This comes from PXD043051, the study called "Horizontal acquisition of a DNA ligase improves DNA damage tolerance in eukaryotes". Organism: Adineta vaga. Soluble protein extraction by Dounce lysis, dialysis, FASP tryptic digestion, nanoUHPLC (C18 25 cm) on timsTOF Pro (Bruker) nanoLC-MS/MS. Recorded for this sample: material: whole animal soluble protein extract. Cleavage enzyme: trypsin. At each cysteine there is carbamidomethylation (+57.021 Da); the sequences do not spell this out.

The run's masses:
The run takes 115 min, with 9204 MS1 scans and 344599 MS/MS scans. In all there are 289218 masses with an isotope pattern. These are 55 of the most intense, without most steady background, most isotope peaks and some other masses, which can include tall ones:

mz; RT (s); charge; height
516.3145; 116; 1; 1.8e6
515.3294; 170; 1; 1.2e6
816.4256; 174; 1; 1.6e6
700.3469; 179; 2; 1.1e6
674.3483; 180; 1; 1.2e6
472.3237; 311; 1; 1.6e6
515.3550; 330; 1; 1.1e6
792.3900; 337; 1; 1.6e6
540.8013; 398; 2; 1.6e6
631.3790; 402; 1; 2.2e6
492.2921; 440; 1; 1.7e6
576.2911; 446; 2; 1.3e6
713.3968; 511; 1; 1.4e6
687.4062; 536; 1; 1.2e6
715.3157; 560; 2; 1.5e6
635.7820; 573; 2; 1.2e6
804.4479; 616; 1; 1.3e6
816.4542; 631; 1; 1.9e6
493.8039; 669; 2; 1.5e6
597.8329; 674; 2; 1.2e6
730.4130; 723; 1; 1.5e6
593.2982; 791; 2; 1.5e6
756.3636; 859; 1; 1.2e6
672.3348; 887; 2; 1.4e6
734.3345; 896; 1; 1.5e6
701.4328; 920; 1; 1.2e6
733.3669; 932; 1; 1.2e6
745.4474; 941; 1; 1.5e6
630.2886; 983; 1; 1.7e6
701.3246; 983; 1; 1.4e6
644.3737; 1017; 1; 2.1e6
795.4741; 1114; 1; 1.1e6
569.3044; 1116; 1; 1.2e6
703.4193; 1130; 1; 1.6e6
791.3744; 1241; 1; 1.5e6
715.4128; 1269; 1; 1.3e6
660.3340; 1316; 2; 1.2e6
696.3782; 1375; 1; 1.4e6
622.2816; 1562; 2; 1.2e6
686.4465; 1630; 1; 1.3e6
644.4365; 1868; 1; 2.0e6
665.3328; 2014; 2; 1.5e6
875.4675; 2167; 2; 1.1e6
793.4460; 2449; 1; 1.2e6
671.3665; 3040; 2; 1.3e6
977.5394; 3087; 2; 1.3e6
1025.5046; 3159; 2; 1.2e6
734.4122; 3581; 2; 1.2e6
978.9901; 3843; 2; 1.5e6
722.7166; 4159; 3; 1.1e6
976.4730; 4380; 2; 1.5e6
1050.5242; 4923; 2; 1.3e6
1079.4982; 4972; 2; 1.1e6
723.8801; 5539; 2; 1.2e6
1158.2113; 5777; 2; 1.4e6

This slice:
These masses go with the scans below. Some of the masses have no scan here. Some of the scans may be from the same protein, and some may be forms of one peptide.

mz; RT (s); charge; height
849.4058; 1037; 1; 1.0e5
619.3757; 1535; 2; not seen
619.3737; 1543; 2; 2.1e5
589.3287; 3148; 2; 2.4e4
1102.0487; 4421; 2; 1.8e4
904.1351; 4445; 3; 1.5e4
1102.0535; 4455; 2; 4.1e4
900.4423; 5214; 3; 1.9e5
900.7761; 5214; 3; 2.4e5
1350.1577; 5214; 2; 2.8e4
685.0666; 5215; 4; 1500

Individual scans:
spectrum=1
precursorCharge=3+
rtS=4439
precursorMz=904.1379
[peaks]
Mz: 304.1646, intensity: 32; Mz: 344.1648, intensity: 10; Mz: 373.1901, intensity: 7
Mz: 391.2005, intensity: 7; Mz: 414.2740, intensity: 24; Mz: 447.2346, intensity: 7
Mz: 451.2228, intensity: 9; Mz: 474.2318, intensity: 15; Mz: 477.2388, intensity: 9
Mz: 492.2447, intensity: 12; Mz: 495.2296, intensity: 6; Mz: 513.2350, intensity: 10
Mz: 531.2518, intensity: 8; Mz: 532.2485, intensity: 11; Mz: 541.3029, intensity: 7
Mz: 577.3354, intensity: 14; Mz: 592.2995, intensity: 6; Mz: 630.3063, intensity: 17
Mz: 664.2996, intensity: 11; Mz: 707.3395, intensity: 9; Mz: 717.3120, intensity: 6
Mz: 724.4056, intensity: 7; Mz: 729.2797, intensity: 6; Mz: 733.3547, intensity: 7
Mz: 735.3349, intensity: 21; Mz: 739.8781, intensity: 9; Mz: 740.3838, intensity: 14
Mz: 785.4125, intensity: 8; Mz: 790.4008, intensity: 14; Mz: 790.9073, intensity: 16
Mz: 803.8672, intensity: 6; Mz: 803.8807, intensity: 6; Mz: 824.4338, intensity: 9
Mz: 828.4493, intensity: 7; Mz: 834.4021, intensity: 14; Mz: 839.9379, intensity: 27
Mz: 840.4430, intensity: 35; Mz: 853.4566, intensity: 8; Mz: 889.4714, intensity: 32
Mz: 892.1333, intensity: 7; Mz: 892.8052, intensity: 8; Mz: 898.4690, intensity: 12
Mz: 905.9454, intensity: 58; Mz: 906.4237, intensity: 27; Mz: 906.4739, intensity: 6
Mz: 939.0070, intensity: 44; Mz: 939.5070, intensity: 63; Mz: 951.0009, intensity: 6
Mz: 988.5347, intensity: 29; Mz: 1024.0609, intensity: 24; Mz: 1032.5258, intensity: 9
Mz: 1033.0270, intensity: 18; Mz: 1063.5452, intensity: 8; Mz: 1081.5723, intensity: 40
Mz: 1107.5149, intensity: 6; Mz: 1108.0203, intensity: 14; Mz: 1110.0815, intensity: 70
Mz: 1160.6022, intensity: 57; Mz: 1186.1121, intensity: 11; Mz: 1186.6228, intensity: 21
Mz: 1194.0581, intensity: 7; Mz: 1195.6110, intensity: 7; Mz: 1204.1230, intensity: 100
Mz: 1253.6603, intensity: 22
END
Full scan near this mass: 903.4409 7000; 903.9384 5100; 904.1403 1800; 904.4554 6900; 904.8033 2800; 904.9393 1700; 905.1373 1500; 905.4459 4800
Marked peaks:
739.8781 → y13²⁺
790.4008 → y14²⁺ +T
839.9379 → y15²⁺ +V
889.4714 → y16²⁺ +V
939.0070 → y17²⁺ +V
988.5347 → y18²⁺ +V
1024.0609 → y19²⁺ +A
1081.5723 → y20²⁺ +D
1110.0815 → y21²⁺ +G
1160.6022 → y22²⁺ +T
1204.1230 → y23²⁺ +S
1253.6603 → y24²⁺ +V
304.1646 → b3 +GFV
391.2005 → b4 +S
492.2447 → b5 +T
664.2996 → b7 +GD
735.3349 → b8 +A
834.4021 → b9 +V
1032.5258 → b11 +VV
1195.6110 → y23-NH3²⁺
373.1901 → b4-H2O
474.2318 → b5-H2O
531.2518 → b6-H2O
717.3120 → b8-H2O
707.3395 → a8
898.4690 → precursor-NH3³⁺
740.3838 → y13²⁺ 13C
790.9073 → y14²⁺ 13C
840.4430 → y15²⁺ 13C
939.5070 → y17²⁺ 13C
Possible identities: {"GFVSTGDAVVVVTGWRPGYGTTNTLR": "90%"}
Protein: a variant or close relative of Pyruvate kinase (XAT740_LOCUS15927, A0A814KNN7, Adineta ricciae)

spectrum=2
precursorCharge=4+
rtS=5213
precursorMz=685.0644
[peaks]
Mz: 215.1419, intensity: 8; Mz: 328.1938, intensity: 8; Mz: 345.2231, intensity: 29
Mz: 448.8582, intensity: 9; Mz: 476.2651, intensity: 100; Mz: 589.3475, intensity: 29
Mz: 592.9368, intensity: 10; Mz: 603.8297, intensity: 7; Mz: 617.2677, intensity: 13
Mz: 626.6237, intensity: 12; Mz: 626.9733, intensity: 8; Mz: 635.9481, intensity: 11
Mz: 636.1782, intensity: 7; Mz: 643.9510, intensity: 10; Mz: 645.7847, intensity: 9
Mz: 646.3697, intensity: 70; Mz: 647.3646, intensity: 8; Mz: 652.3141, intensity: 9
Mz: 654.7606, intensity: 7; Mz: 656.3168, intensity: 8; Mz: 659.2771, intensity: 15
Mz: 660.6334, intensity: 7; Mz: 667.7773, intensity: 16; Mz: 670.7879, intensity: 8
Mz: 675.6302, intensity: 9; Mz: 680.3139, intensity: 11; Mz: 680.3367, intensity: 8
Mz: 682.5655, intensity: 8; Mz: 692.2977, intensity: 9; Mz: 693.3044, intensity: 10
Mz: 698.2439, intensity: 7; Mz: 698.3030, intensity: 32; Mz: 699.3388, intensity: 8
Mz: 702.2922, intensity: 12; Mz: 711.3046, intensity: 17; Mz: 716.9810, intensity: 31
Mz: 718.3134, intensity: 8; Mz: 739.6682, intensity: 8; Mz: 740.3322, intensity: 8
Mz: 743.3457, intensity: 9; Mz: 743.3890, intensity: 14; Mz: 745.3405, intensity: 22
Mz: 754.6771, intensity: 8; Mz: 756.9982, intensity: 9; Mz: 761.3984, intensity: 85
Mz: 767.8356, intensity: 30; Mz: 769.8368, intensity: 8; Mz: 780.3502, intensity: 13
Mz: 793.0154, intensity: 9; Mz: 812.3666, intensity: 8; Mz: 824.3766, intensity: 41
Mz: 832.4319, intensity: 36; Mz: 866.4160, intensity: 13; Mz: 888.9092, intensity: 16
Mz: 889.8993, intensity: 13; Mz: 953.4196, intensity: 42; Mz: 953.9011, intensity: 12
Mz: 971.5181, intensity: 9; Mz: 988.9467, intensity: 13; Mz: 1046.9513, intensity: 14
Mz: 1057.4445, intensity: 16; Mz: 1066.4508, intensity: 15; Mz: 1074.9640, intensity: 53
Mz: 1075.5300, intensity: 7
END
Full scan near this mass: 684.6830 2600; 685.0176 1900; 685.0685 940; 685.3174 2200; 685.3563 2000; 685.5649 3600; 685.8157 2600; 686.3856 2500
Marked peaks:
345.2231 → y3 +VAR
476.2651 → y4 +M
589.3475 → y5 +I
646.3697 → y6 +G
761.3984 → y7 +D
832.4319 → y8 +A
667.7773 → b11²⁺
767.8356 → b13²⁺ +SI
824.3766 → b14²⁺ +L
888.9092 → b15²⁺ +E
953.4196 → b16²⁺ +E
988.9467 → b17²⁺ +A
1074.9640 → b19²⁺ +DG
328.1938 → y3-NH3
743.3890 → y7-H2O
769.8368 → y14-H2O²⁺
702.2922 → b12-H2O²⁺
1066.4508 → b19-NH3²⁺
215.1419 → a2
Possible identities: {"IENHQGIQNFDSILEEADGIMVAR plus a calcium ion in place of two protons (+37.947 Da), site not determined": "40%", "another sequence or form": "60%"}
Protein: a variant or close relative of Pyruvate kinase (XAT740_LOCUS15927, A0A814KNN7, Adineta ricciae), if the peptide is right

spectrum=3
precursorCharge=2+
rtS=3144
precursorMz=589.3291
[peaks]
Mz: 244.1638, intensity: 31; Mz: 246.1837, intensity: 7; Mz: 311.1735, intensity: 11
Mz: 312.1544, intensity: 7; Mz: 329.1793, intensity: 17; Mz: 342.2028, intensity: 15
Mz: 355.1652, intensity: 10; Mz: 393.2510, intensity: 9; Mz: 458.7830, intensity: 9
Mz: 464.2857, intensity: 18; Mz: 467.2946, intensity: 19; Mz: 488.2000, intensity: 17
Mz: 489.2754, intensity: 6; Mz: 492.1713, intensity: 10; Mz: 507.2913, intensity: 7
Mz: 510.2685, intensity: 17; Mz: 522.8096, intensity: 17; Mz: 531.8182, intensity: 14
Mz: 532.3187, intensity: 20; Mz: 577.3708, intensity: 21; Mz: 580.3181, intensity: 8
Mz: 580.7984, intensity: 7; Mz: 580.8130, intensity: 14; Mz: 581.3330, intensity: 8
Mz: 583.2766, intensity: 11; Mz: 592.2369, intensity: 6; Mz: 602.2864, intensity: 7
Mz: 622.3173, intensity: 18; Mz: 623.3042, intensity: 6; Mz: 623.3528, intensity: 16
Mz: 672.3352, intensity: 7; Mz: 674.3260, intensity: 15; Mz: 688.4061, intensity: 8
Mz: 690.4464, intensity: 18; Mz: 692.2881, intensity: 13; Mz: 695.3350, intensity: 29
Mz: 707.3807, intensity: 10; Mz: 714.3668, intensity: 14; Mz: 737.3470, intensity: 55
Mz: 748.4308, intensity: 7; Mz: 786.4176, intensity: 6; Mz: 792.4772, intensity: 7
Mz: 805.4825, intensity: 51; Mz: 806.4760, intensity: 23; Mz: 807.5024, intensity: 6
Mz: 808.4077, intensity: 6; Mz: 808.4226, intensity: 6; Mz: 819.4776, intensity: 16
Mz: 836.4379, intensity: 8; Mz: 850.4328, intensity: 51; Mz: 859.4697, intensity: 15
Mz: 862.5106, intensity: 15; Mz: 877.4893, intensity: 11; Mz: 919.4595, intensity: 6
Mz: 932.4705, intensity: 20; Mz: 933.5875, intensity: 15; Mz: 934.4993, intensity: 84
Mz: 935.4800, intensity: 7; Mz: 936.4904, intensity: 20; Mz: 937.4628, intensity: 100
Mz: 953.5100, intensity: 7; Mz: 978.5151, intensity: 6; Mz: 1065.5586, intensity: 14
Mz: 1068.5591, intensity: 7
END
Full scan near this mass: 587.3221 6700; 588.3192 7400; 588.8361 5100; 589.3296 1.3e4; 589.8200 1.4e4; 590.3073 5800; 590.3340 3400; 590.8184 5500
Marked peaks:
246.1837 → y2 +VK
464.2857 → y4 +FA
577.3708 → y5 +L
690.4464 → y6 +L
805.4825 → y7 +D
933.5875 → y8 +K
467.2946 → y8²⁺
531.8182 → y9²⁺ +E
488.2000 → b4
714.3668 → b6 +LL
932.4705 → b8 +FA
458.7830 → y8-NH3²⁺
522.8096 → y9-H2O²⁺
355.1652 → b3-H2O
583.2766 → b5-H2O
580.3181 → precursor-H2O²⁺
580.8130 → precursor-NH3²⁺
342.2028 → internal DLL
Possible identities: {"DEKDLLFAVK": "99%"}
Protein: a variant or close relative of Pyruvate kinase (XAT740_LOCUS15927, A0A814KNN7, Adineta ricciae)

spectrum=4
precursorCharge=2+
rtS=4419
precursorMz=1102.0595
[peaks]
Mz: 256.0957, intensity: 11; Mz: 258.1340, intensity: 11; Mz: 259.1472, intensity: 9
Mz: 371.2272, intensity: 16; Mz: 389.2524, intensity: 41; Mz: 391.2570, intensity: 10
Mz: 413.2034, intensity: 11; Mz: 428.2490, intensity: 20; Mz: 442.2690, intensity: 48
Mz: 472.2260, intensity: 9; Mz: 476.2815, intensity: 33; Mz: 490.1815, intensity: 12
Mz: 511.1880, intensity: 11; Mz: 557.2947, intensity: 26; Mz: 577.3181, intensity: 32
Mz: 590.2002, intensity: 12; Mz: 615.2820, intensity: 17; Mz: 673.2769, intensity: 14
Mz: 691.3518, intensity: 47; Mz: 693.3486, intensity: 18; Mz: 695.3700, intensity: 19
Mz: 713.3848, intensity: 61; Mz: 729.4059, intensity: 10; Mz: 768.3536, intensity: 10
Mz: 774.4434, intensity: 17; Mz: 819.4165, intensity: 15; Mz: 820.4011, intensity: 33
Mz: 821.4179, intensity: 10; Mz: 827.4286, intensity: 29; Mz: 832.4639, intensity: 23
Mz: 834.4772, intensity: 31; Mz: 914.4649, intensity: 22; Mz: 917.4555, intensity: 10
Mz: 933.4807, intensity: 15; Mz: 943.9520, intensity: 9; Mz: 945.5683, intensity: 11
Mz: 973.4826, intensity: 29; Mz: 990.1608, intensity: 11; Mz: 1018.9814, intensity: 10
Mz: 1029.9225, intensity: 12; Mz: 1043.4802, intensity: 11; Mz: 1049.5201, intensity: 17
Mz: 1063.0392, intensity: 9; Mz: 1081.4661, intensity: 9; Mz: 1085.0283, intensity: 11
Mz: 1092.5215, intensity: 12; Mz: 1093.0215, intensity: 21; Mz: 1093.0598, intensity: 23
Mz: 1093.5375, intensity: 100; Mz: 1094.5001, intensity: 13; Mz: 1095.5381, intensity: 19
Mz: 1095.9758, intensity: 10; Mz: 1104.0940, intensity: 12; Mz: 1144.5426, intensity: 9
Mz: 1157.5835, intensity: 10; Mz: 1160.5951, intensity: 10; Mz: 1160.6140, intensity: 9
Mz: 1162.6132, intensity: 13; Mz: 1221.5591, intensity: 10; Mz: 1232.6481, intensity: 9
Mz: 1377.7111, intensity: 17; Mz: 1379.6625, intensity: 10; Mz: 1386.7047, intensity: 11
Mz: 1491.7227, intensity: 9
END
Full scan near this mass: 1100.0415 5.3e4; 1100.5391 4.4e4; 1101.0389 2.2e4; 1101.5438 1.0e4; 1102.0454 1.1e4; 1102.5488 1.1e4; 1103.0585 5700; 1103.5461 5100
Marked peaks:
389.2524 → y3 +TVR[Methyl]
577.3181 → y5 +GM
691.3518 → y6 +N
819.4165 → y7 +Q
1160.6140 → y10 +LDL
973.4826 → y18²⁺
371.2272 → b4
442.2690 → b5 +A
557.2947 → b6 +D
713.3848 → b8 +GV
827.4286 → b9 +N
914.4649 → b10 +S
1043.4802 → b11 +E
695.3700 → b8-H2O
1093.0598 → precursor-H2O²⁺
1093.5375 → precursor-NH3²⁺
Possible identities: {"TGVLADGVNSELDLQNGMTVR[Methyl]": "85%", "another sequence or form": "15%"}
Protein: a variant or close relative of Pyruvate kinase (XAT740_LOCUS15927, A0A814KNN7, Adineta ricciae)

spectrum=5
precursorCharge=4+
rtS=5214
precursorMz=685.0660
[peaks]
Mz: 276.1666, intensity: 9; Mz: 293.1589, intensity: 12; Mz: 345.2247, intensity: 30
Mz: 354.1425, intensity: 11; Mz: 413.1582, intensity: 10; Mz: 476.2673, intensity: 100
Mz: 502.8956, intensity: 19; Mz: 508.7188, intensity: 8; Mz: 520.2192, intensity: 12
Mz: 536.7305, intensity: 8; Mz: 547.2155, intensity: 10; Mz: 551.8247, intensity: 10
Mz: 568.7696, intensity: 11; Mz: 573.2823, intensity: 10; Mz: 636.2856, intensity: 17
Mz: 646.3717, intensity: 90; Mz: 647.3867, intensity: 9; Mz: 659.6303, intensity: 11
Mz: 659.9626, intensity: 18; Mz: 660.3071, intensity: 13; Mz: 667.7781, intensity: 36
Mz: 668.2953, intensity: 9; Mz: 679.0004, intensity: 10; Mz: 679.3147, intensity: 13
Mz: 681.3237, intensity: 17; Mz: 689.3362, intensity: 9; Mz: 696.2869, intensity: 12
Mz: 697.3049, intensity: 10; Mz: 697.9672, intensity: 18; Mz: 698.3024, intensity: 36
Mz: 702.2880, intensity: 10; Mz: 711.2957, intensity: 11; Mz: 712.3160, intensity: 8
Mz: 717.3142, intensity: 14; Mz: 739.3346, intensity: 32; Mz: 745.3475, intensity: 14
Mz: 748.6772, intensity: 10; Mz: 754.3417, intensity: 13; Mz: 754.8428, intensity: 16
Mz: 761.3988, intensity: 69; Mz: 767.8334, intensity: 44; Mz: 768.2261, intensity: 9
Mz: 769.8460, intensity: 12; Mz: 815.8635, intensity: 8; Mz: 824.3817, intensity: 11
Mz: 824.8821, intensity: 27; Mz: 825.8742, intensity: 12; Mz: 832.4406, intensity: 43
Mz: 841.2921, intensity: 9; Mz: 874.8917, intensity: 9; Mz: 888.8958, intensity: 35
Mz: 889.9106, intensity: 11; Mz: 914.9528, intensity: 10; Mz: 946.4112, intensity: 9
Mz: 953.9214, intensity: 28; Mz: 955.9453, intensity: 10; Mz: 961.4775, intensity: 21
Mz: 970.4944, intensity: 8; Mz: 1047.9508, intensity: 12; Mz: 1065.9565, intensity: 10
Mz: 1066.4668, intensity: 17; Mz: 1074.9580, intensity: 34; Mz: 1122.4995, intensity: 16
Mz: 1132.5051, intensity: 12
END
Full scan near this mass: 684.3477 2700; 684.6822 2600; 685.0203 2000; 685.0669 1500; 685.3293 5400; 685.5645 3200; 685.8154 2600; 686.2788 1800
Marked peaks:
345.2247 → y3 +VAR
476.2673 → y4 +M
646.3717 → y6 +GI
761.3988 → y7 +D
832.4406 → y8 +A
961.4775 → y9 +E
1122.4995 → y20²⁺
679.3147 → b6
667.7781 → b11²⁺
711.2957 → b12²⁺ +S
767.8334 → b13²⁺ +I
824.3817 → b14²⁺ +L
888.8958 → b15²⁺ +E
1074.9580 → b19²⁺
769.8460 → y14-H2O²⁺
702.2880 → b12-H2O²⁺
815.8635 → b14-NH3²⁺
1065.9565 → b19-H2O²⁺
1066.4668 → b19-NH3²⁺
Possible identities: {"IENHQGIQNFDSILEEADGIMVAR and a calcium ion in place of two protons (+37.947 Da), position not fixed by the fragments": "90%"}
Protein: a variant or close relative of Pyruvate kinase (XAT740_LOCUS15927, A0A814KNN7, Adineta ricciae)

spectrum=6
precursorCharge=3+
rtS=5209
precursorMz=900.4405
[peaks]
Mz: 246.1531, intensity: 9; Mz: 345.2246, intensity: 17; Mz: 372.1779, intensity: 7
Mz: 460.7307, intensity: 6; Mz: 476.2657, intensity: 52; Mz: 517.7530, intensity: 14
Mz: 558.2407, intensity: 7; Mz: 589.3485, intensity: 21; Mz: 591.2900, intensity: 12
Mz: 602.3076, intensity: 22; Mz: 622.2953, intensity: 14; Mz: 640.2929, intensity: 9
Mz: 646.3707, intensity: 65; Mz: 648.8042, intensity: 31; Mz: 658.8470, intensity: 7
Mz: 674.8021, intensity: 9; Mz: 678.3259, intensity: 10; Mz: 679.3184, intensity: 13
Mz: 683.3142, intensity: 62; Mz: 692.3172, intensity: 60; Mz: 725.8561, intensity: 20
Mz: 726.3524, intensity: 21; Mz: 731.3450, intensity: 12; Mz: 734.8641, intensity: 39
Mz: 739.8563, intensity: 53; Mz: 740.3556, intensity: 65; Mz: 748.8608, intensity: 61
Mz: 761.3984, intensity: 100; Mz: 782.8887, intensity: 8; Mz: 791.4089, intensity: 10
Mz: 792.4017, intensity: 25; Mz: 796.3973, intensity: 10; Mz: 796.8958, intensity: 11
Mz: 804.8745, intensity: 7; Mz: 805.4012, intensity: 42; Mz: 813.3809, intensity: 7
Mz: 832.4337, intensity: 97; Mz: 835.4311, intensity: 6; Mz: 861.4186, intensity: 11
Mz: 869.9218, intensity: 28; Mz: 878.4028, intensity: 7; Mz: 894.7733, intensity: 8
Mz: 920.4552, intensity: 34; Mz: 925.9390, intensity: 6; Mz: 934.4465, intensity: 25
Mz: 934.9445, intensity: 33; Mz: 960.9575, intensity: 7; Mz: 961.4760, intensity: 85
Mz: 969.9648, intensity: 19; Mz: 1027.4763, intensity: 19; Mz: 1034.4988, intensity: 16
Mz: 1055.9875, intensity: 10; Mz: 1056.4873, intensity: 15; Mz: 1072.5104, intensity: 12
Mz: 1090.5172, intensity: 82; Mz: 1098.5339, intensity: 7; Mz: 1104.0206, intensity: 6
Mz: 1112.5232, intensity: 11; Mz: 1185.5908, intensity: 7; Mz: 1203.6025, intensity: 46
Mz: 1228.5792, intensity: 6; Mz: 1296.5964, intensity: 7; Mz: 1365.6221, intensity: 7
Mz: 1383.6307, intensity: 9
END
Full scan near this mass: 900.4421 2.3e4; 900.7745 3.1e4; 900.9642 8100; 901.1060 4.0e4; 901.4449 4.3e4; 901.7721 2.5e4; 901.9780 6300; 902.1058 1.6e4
Against scan 5, the neutral mass is about 37.94 Da lighter. The peaks in common include that scan's b6, y3, y4, y6, y7, y8 and y9. Moved by the same mass, divided by the ion's charge: scan 5's b11²⁺ to 648.8042, b12²⁺ to 692.3172, b13²⁺ to 748.8608, b14²⁺ to 805.4012, b15²⁺ to 869.9218.
Marked peaks:
246.1531 → y2 +AR
345.2246 → y3 +V
476.2657 → y4 +M
589.3485 → y5 +I
646.3707 → y6 +G
761.3984 → y7 +D
832.4337 → y8 +A
961.4760 → y9 +E
1090.5172 → y10 +E
1203.6025 → y11 +L
602.3076 → y11²⁺
658.8470 → y12²⁺ +I
622.2953 → b5
679.3184 → b6 +G
792.4017 → b7 +I
920.4552 → b8 +Q
460.7307 → b8²⁺
1034.4988 → b9 +N
517.7530 → b9²⁺
591.2900 → b10²⁺ +F
1296.5964 → b11 +D
648.8042 → b11²⁺
1383.6307 → b12 +S
692.3172 → b12²⁺
748.8608 → b13²⁺ +I
805.4012 → b14²⁺ +L
869.9218 → b15²⁺ +E
934.4465 → b16²⁺ +E
969.9648 → b17²⁺ +A
1027.4763 → b18²⁺ +D
1055.9875 → b19²⁺ +G
1112.5232 → b20²⁺ +I
1072.5104 → y10-H2O
1185.5908 → y11-H2O
640.2929 → b11-NH3²⁺
1365.6221 → b12-H2O
683.3142 → b12-H2O²⁺
739.8563 → b13-H2O²⁺
740.3556 → b13-NH3²⁺
796.3973 → b14-H2O²⁺
796.8958 → b14-NH3²⁺
861.4186 → b15-NH3²⁺
925.9390 → b16-NH3²⁺
960.9575 → b17-H2O²⁺
1104.0206 → b20-NH3²⁺
894.7733 → precursor-NH3³⁺
372.1779 → internal LEE
934.9445 → b16²⁺ 13C
1056.4873 → b19²⁺ 13C
Possible identities: {"IENHQGIQNFDSILEEADGIMVAR": "99%"}
Protein: a variant or close relative of Pyruvate kinase (XAT740_LOCUS15927, A0A814KNN7, Adineta ricciae)

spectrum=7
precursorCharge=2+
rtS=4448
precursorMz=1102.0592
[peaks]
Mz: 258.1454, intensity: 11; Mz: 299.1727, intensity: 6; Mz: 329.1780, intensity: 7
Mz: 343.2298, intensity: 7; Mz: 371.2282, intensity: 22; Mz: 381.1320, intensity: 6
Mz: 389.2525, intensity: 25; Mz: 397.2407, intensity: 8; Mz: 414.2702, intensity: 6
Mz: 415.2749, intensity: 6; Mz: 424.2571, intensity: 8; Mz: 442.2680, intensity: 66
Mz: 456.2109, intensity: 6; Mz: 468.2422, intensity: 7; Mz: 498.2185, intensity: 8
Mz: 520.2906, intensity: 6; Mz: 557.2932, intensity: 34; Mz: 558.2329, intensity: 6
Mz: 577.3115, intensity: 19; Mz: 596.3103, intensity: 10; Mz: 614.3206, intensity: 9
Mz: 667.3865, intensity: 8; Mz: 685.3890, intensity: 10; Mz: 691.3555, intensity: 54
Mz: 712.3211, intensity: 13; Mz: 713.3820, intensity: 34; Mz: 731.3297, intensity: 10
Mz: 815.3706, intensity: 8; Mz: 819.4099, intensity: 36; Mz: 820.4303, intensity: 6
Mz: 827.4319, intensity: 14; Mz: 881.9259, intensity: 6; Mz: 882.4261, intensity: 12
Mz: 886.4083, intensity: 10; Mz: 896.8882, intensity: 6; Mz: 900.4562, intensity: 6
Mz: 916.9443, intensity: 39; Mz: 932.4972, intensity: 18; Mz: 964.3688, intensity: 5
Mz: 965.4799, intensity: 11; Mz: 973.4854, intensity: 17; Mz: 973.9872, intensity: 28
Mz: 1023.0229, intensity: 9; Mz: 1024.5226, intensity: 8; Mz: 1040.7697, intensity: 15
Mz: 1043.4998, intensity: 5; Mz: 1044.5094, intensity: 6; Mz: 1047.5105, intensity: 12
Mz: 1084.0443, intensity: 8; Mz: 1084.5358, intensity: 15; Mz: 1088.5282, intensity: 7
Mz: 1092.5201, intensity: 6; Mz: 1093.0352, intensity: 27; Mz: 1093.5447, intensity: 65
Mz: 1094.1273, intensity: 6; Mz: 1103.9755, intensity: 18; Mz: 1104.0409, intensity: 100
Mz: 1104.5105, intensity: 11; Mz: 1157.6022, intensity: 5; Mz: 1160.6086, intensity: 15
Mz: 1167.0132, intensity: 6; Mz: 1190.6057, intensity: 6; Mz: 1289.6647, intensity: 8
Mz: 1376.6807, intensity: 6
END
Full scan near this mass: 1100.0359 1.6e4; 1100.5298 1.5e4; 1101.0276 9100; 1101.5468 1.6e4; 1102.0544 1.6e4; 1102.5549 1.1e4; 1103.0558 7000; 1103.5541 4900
The same precursor as scan 4 and at about the same time. The peaks in common include that scan's b9, b11, y3, y5, y6, y7, y10 and y18²⁺.
Marked peaks:
389.2525 → y3 +TVR[Methyl]
520.2906 → y4 +M
577.3115 → y5 +G
691.3555 → y6 +N
819.4099 → y7 +Q
932.4972 → y8 +L
1160.6086 → y10 +LD
1376.6807 → y12 +SE
916.9443 → y17²⁺
973.4854 → y18²⁺ +L
1023.0229 → y19²⁺ +V
258.1454 → b3 +TGV
371.2282 → b4 +L
442.2680 → b5 +A
557.2932 → b6 +D
614.3206 → b7 +G
713.3820 → b8 +V
827.4319 → b9 +N
1043.4998 → b11 +SE
424.2571 → b5-H2O
596.3103 → b7-H2O
414.2702 → a5
685.3890 → a8
1093.5447 → precursor-NH3²⁺
973.9872 → y18²⁺ 13C
1044.5094 → b11 13C
Possible identities: {"TGVLADGVNSELDLQNGMTVR[Methyl]": "85%", "another sequence or form": "15%"}
Protein: a variant or close relative of Pyruvate kinase (XAT740_LOCUS15927, A0A814KNN7, Adineta ricciae)

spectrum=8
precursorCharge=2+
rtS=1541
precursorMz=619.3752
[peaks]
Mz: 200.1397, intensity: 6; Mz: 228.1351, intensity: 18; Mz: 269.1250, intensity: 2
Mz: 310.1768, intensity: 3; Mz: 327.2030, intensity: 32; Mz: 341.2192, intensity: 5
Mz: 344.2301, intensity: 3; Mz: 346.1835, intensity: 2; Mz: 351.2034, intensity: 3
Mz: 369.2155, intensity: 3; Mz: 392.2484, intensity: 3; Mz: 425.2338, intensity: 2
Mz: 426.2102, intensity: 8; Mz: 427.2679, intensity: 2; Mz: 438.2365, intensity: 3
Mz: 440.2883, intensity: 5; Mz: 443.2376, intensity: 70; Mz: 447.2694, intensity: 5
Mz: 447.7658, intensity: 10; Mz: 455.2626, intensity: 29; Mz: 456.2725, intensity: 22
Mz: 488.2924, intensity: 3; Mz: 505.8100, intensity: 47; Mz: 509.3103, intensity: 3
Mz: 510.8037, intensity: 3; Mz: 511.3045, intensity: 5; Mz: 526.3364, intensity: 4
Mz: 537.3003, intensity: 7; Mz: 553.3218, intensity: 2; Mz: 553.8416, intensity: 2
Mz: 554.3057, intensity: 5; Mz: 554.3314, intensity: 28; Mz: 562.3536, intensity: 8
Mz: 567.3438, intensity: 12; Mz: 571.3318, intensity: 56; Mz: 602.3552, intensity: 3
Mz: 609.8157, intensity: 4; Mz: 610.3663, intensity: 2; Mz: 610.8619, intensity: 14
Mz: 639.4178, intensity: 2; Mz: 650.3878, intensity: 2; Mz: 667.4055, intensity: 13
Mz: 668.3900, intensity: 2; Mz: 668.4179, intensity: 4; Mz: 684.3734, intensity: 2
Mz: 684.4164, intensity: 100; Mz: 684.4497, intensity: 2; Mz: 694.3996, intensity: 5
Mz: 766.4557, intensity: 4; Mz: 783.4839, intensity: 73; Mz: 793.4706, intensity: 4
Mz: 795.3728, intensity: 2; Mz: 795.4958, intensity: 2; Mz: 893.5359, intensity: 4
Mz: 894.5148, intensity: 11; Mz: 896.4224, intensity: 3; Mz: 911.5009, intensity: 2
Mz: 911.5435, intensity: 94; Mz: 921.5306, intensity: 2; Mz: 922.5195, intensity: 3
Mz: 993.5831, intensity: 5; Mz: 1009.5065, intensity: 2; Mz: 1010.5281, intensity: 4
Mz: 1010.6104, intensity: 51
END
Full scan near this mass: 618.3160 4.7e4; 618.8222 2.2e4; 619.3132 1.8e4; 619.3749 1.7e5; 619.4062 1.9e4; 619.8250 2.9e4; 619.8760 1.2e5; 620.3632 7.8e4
Marked peaks:
346.1835 → y3 +GNR
443.2376 → y4 +P
571.3318 → y5 +K
684.4164 → y6 +I
783.4839 → y7 +V
392.2484 → y7²⁺
911.5435 → y8 +Q
456.2725 → y8²⁺
1010.6104 → y9 +V
505.8100 → y9²⁺
562.3536 → y10²⁺ +I
228.1351 → b2 +NI
327.2030 → b3 +V
455.2626 → b4 +Q
554.3314 → b5 +V
426.2102 → y4-NH3
554.3057 → y5-NH3
766.4557 → y7-NH3
894.5148 → y8-NH3
447.7658 → y8-NH3²⁺
993.5831 → y9-NH3
553.8416 → y10-NH3²⁺
310.1768 → b3-NH3
438.2365 → b4-NH3
537.3003 → b5-NH3
650.3878 → b6-NH3
200.1397 → a2
427.2679 → a4
526.3364 → a5
610.3663 → precursor-H2O²⁺
610.8619 → precursor-NH3²⁺
269.1250 → internal PGN
341.2192 → internal IVQ
440.2883 → internal IVQV
Possible identities: {"NIVQVIKPGNR": "99%"}
Protein: a variant or close relative of Pyruvate kinase (XAT740_LOCUS15927, A0A814KNN7, Adineta ricciae)

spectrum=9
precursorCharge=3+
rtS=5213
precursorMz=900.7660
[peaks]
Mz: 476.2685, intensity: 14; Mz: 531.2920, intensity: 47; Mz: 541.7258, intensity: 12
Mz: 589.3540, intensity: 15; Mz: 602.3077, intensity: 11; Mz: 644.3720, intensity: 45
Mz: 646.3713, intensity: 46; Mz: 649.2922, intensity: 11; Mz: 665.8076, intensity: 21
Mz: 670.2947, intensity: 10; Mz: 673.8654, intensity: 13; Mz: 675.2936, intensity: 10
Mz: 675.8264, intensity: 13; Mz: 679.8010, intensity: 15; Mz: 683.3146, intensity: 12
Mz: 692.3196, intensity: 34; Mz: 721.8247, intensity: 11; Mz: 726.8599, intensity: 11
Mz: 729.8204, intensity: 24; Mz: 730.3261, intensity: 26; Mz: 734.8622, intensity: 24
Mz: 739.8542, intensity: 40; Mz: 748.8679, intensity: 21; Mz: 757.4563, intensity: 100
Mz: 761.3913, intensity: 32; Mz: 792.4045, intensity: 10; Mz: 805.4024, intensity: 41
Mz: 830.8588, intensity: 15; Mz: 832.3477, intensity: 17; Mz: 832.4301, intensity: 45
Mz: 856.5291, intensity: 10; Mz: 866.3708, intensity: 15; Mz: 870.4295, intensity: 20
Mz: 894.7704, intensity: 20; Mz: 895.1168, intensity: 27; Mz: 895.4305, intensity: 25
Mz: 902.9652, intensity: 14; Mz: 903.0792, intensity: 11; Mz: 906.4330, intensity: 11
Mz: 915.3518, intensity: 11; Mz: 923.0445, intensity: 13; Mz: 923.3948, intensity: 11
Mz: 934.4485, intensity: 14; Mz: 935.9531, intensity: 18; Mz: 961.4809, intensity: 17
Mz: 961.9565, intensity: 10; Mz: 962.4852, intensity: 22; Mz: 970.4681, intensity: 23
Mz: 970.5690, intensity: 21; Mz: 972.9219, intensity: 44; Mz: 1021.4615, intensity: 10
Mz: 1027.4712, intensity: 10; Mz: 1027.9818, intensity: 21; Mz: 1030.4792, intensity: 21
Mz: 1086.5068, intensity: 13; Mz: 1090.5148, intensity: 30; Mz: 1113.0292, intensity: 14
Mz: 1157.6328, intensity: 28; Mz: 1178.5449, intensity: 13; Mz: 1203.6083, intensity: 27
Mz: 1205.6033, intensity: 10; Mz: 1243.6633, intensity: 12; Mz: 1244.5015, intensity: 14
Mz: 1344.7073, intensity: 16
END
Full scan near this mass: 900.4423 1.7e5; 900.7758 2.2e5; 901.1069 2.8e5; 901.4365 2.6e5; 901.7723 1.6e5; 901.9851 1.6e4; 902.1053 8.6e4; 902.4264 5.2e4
Marked peaks:
476.2685 → y4
589.3540 → y5 +I
646.3713 → y6 +G
761.3913 → y7 +D
832.4301 → y8 +A
961.4809 → y9 +E
1090.5148 → y10 +E
1203.6083 → y11 +L
602.3077 → y11²⁺
792.4045 → b7
692.3196 → b12²⁺
748.8679 → b13²⁺ +I
805.4024 → b14²⁺ +L
934.4485 → b16²⁺ +EE
1027.4712 → b18²⁺ +AD
683.3146 → b12-H2O²⁺
739.8542 → b13-H2O²⁺
894.7704 → precursor-NH3³⁺
962.4852 → y9 13C
1027.9818 → b18²⁺ 13C
Possible identities: {"IENHQGIQNFDSILEEADGIMVAR picked at isotope +1": "75%", "IENHQGIQN[Deamidated]FDSILEEADGIMVAR": "5%", "another sequence or form": "20%"}
Protein: a variant or close relative of Pyruvate kinase (XAT740_LOCUS15927, A0A814KNN7, Adineta ricciae)

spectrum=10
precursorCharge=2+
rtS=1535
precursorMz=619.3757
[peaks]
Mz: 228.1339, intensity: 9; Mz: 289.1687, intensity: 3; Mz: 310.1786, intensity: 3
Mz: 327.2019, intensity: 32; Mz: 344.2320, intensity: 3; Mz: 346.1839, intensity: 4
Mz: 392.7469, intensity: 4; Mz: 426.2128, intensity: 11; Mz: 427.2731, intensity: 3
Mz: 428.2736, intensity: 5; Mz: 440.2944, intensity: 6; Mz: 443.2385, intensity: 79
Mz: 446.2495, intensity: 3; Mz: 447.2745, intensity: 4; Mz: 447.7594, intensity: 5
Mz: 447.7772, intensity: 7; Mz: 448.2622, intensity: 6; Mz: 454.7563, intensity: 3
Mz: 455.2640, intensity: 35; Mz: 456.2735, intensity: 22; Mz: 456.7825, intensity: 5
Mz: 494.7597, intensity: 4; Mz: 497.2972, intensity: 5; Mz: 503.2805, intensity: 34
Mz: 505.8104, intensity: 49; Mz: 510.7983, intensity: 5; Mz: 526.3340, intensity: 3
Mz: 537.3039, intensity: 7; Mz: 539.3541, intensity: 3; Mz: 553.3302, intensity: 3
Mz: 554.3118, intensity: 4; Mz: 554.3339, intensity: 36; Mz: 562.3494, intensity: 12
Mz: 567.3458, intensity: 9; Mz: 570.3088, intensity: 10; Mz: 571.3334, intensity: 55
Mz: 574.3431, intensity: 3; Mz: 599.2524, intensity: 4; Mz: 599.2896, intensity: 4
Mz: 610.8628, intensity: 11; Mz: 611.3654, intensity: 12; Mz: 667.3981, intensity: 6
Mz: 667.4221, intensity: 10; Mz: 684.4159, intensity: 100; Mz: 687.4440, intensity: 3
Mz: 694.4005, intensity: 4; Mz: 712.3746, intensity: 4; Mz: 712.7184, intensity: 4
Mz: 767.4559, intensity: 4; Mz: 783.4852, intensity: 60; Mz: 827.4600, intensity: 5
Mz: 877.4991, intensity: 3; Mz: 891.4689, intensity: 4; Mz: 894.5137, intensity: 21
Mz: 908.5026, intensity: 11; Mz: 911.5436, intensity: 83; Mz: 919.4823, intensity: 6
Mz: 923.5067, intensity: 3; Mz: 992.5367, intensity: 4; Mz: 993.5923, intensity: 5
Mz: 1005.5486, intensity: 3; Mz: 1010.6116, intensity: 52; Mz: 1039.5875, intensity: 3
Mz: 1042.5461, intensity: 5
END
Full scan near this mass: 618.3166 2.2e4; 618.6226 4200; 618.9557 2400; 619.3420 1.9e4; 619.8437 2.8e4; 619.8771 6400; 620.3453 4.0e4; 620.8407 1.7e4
The same precursor as scan 8 and at about the same time. Recurring here: that scan's y5, y6, y7, y8, y8²⁺, y9, y9²⁺ and y10²⁺.
Marked peaks:
346.1839 → y3 +GNR
443.2385 → y4 +P
571.3334 → y5 +K
684.4159 → y6 +I
783.4852 → y7 +V
911.5436 → y8 +Q
456.2735 → y8²⁺
1010.6116 → y9 +V
505.8104 → y9²⁺
562.3494 → y10²⁺ +I
228.1339 → b2 +NI
327.2019 → b3 +V
455.2640 → b4 +Q
554.3339 → b5 +V
667.4221 → b6 +I
426.2128 → y4-NH3
554.3118 → y5-NH3
667.3981 → y6-NH3
894.5137 → y8-NH3
447.7594 → y8-NH3²⁺
993.5923 → y9-NH3
497.2972 → y9-NH3²⁺
310.1786 → b3-NH3
537.3039 → b5-NH3
526.3340 → a5
610.8628 → precursor-NH3²⁺
611.3654 → precursor-NH3²⁺ 13C
Possible identities: {"NIVQVIKPGNR": "99%"}
Protein: a variant or close relative of Pyruvate kinase (XAT740_LOCUS15927, A0A814KNN7, Adineta ricciae)

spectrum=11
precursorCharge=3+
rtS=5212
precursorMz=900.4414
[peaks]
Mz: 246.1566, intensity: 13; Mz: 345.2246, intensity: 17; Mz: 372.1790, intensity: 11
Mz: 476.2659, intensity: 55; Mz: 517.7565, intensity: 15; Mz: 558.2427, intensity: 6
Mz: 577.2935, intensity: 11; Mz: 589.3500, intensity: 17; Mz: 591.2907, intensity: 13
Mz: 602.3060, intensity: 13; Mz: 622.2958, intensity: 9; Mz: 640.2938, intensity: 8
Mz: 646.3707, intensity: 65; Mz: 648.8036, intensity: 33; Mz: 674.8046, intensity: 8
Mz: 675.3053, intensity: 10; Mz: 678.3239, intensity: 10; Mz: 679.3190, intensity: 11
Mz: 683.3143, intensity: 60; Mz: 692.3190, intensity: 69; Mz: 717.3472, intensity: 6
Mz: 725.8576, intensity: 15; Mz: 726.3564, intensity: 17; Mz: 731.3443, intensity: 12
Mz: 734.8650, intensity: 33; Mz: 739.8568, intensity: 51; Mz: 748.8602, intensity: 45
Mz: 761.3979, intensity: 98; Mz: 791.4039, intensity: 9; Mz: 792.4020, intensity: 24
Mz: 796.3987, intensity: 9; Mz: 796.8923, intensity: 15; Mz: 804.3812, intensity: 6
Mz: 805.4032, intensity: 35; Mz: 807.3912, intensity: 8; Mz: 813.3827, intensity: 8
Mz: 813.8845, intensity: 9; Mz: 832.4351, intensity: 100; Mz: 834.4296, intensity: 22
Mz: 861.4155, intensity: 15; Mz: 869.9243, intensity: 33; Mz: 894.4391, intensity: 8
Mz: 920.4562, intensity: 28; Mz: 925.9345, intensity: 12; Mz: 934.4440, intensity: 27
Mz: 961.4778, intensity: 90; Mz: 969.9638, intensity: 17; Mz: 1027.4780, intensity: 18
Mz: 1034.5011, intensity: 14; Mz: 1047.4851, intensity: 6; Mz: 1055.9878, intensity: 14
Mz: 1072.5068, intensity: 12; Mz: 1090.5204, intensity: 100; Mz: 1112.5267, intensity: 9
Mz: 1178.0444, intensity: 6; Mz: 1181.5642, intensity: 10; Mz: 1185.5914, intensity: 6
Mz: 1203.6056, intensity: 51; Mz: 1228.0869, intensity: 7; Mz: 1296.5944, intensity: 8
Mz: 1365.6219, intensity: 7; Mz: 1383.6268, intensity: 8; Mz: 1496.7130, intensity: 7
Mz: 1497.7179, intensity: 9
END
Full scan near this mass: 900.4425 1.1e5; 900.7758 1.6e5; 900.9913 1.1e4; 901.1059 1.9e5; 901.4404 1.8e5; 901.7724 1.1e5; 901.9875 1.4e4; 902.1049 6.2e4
The same precursor as scan 6 and at about the same time. Shared peaks include scan 6's y5, y6, y7, y8, y9, y10, y11 and y11²⁺.
Marked peaks:
246.1566 → y2 +AR
345.2246 → y3 +V
476.2659 → y4 +M
589.3500 → y5 +I
646.3707 → y6 +G
761.3979 → y7 +D
832.4351 → y8 +A
961.4778 → y9 +E
1090.5204 → y10 +E
1203.6056 → y11 +L
602.3060 → y11²⁺
622.2958 → b5
679.3190 → b6 +G
792.4020 → b7 +I
920.4562 → b8 +Q
1034.5011 → b9 +N
517.7565 → b9²⁺
1181.5642 → b10 +F
591.2907 → b10²⁺
1296.5944 → b11 +D
648.8036 → b11²⁺
1383.6268 → b12 +S
692.3190 → b12²⁺
1496.7130 → b13 +I
748.8602 → b13²⁺
805.4032 → b14²⁺ +L
869.9243 → b15²⁺ +E
934.4440 → b16²⁺ +E
969.9638 → b17²⁺ +A
1027.4780 → b18²⁺ +D
1055.9878 → b19²⁺ +G
1112.5267 → b20²⁺ +I
1178.0444 → b21²⁺ +M
1072.5068 → y10-H2O
1185.5914 → y11-H2O
640.2938 → b11-NH3²⁺
1365.6219 → b12-H2O
683.3143 → b12-H2O²⁺
739.8568 → b13-H2O²⁺
796.3987 → b14-H2O²⁺
796.8923 → b14-NH3²⁺
861.4155 → b15-NH3²⁺
925.9345 → b16-NH3²⁺
894.4391 → precursor-H2O³⁺
372.1790 → internal LEE
1497.7179 → b13 13C
Possible identities: {"IENHQGIQNFDSILEEADGIMVAR": "99%"}
Protein: a variant or close relative of Pyruvate kinase (XAT740_LOCUS15927, A0A814KNN7, Adineta ricciae)

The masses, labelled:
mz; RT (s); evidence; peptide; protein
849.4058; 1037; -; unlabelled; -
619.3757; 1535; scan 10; NIVQVIKPGNR; a variant or close relative of Pyruvate kinase (A0A814KNN7)
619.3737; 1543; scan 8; NIVQVIKPGNR; a variant or close relative of Pyruvate kinase (A0A814KNN7)
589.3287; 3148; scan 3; DEKDLLFAVK; a variant or close relative of Pyruvate kinase (A0A814KNN7)
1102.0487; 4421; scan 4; TGVLADGVNSELDLQNGMTVR[Methyl]; a variant or close relative of Pyruvate kinase (A0A814KNN7)
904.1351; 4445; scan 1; GFVSTGDAVVVVTGWRPGYGTTNTLR; a variant or close relative of Pyruvate kinase (A0A814KNN7)
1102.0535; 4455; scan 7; TGVLADGVNSELDLQNGMTVR[Methyl]; a variant or close relative of Pyruvate kinase (A0A814KNN7)
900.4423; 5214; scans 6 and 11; IENHQGIQNFDSILEEADGIMVAR; a variant or close relative of Pyruvate kinase (A0A814KNN7)
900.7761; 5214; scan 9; IENHQGIQNFDSILEEADGIMVAR picked at isotope +1 (modification uncertain); a variant or close relative of Pyruvate kinase (A0A814KNN7)
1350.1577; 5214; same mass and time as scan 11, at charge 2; IENHQGIQNFDSILEEADGIMVAR; a variant or close relative of Pyruvate kinase (A0A814KNN7)
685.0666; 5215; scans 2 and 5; IENHQGIQNFDSILEEADGIMVAR and a calcium ion in place of two protons (+37.947 Da), position not fixed by the fragments; a variant or close relative of Pyruvate kinase (A0A814KNN7)

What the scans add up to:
- Scans 1, 3, 4, 5, 6, 7, 8, 9, 10 and 11: 5 peptides of Pyruvate kinase (XAT740_LOCUS15927, A0A814KNN7, Adineta ricciae) or of its close relatives. Scan 2 may belong here too.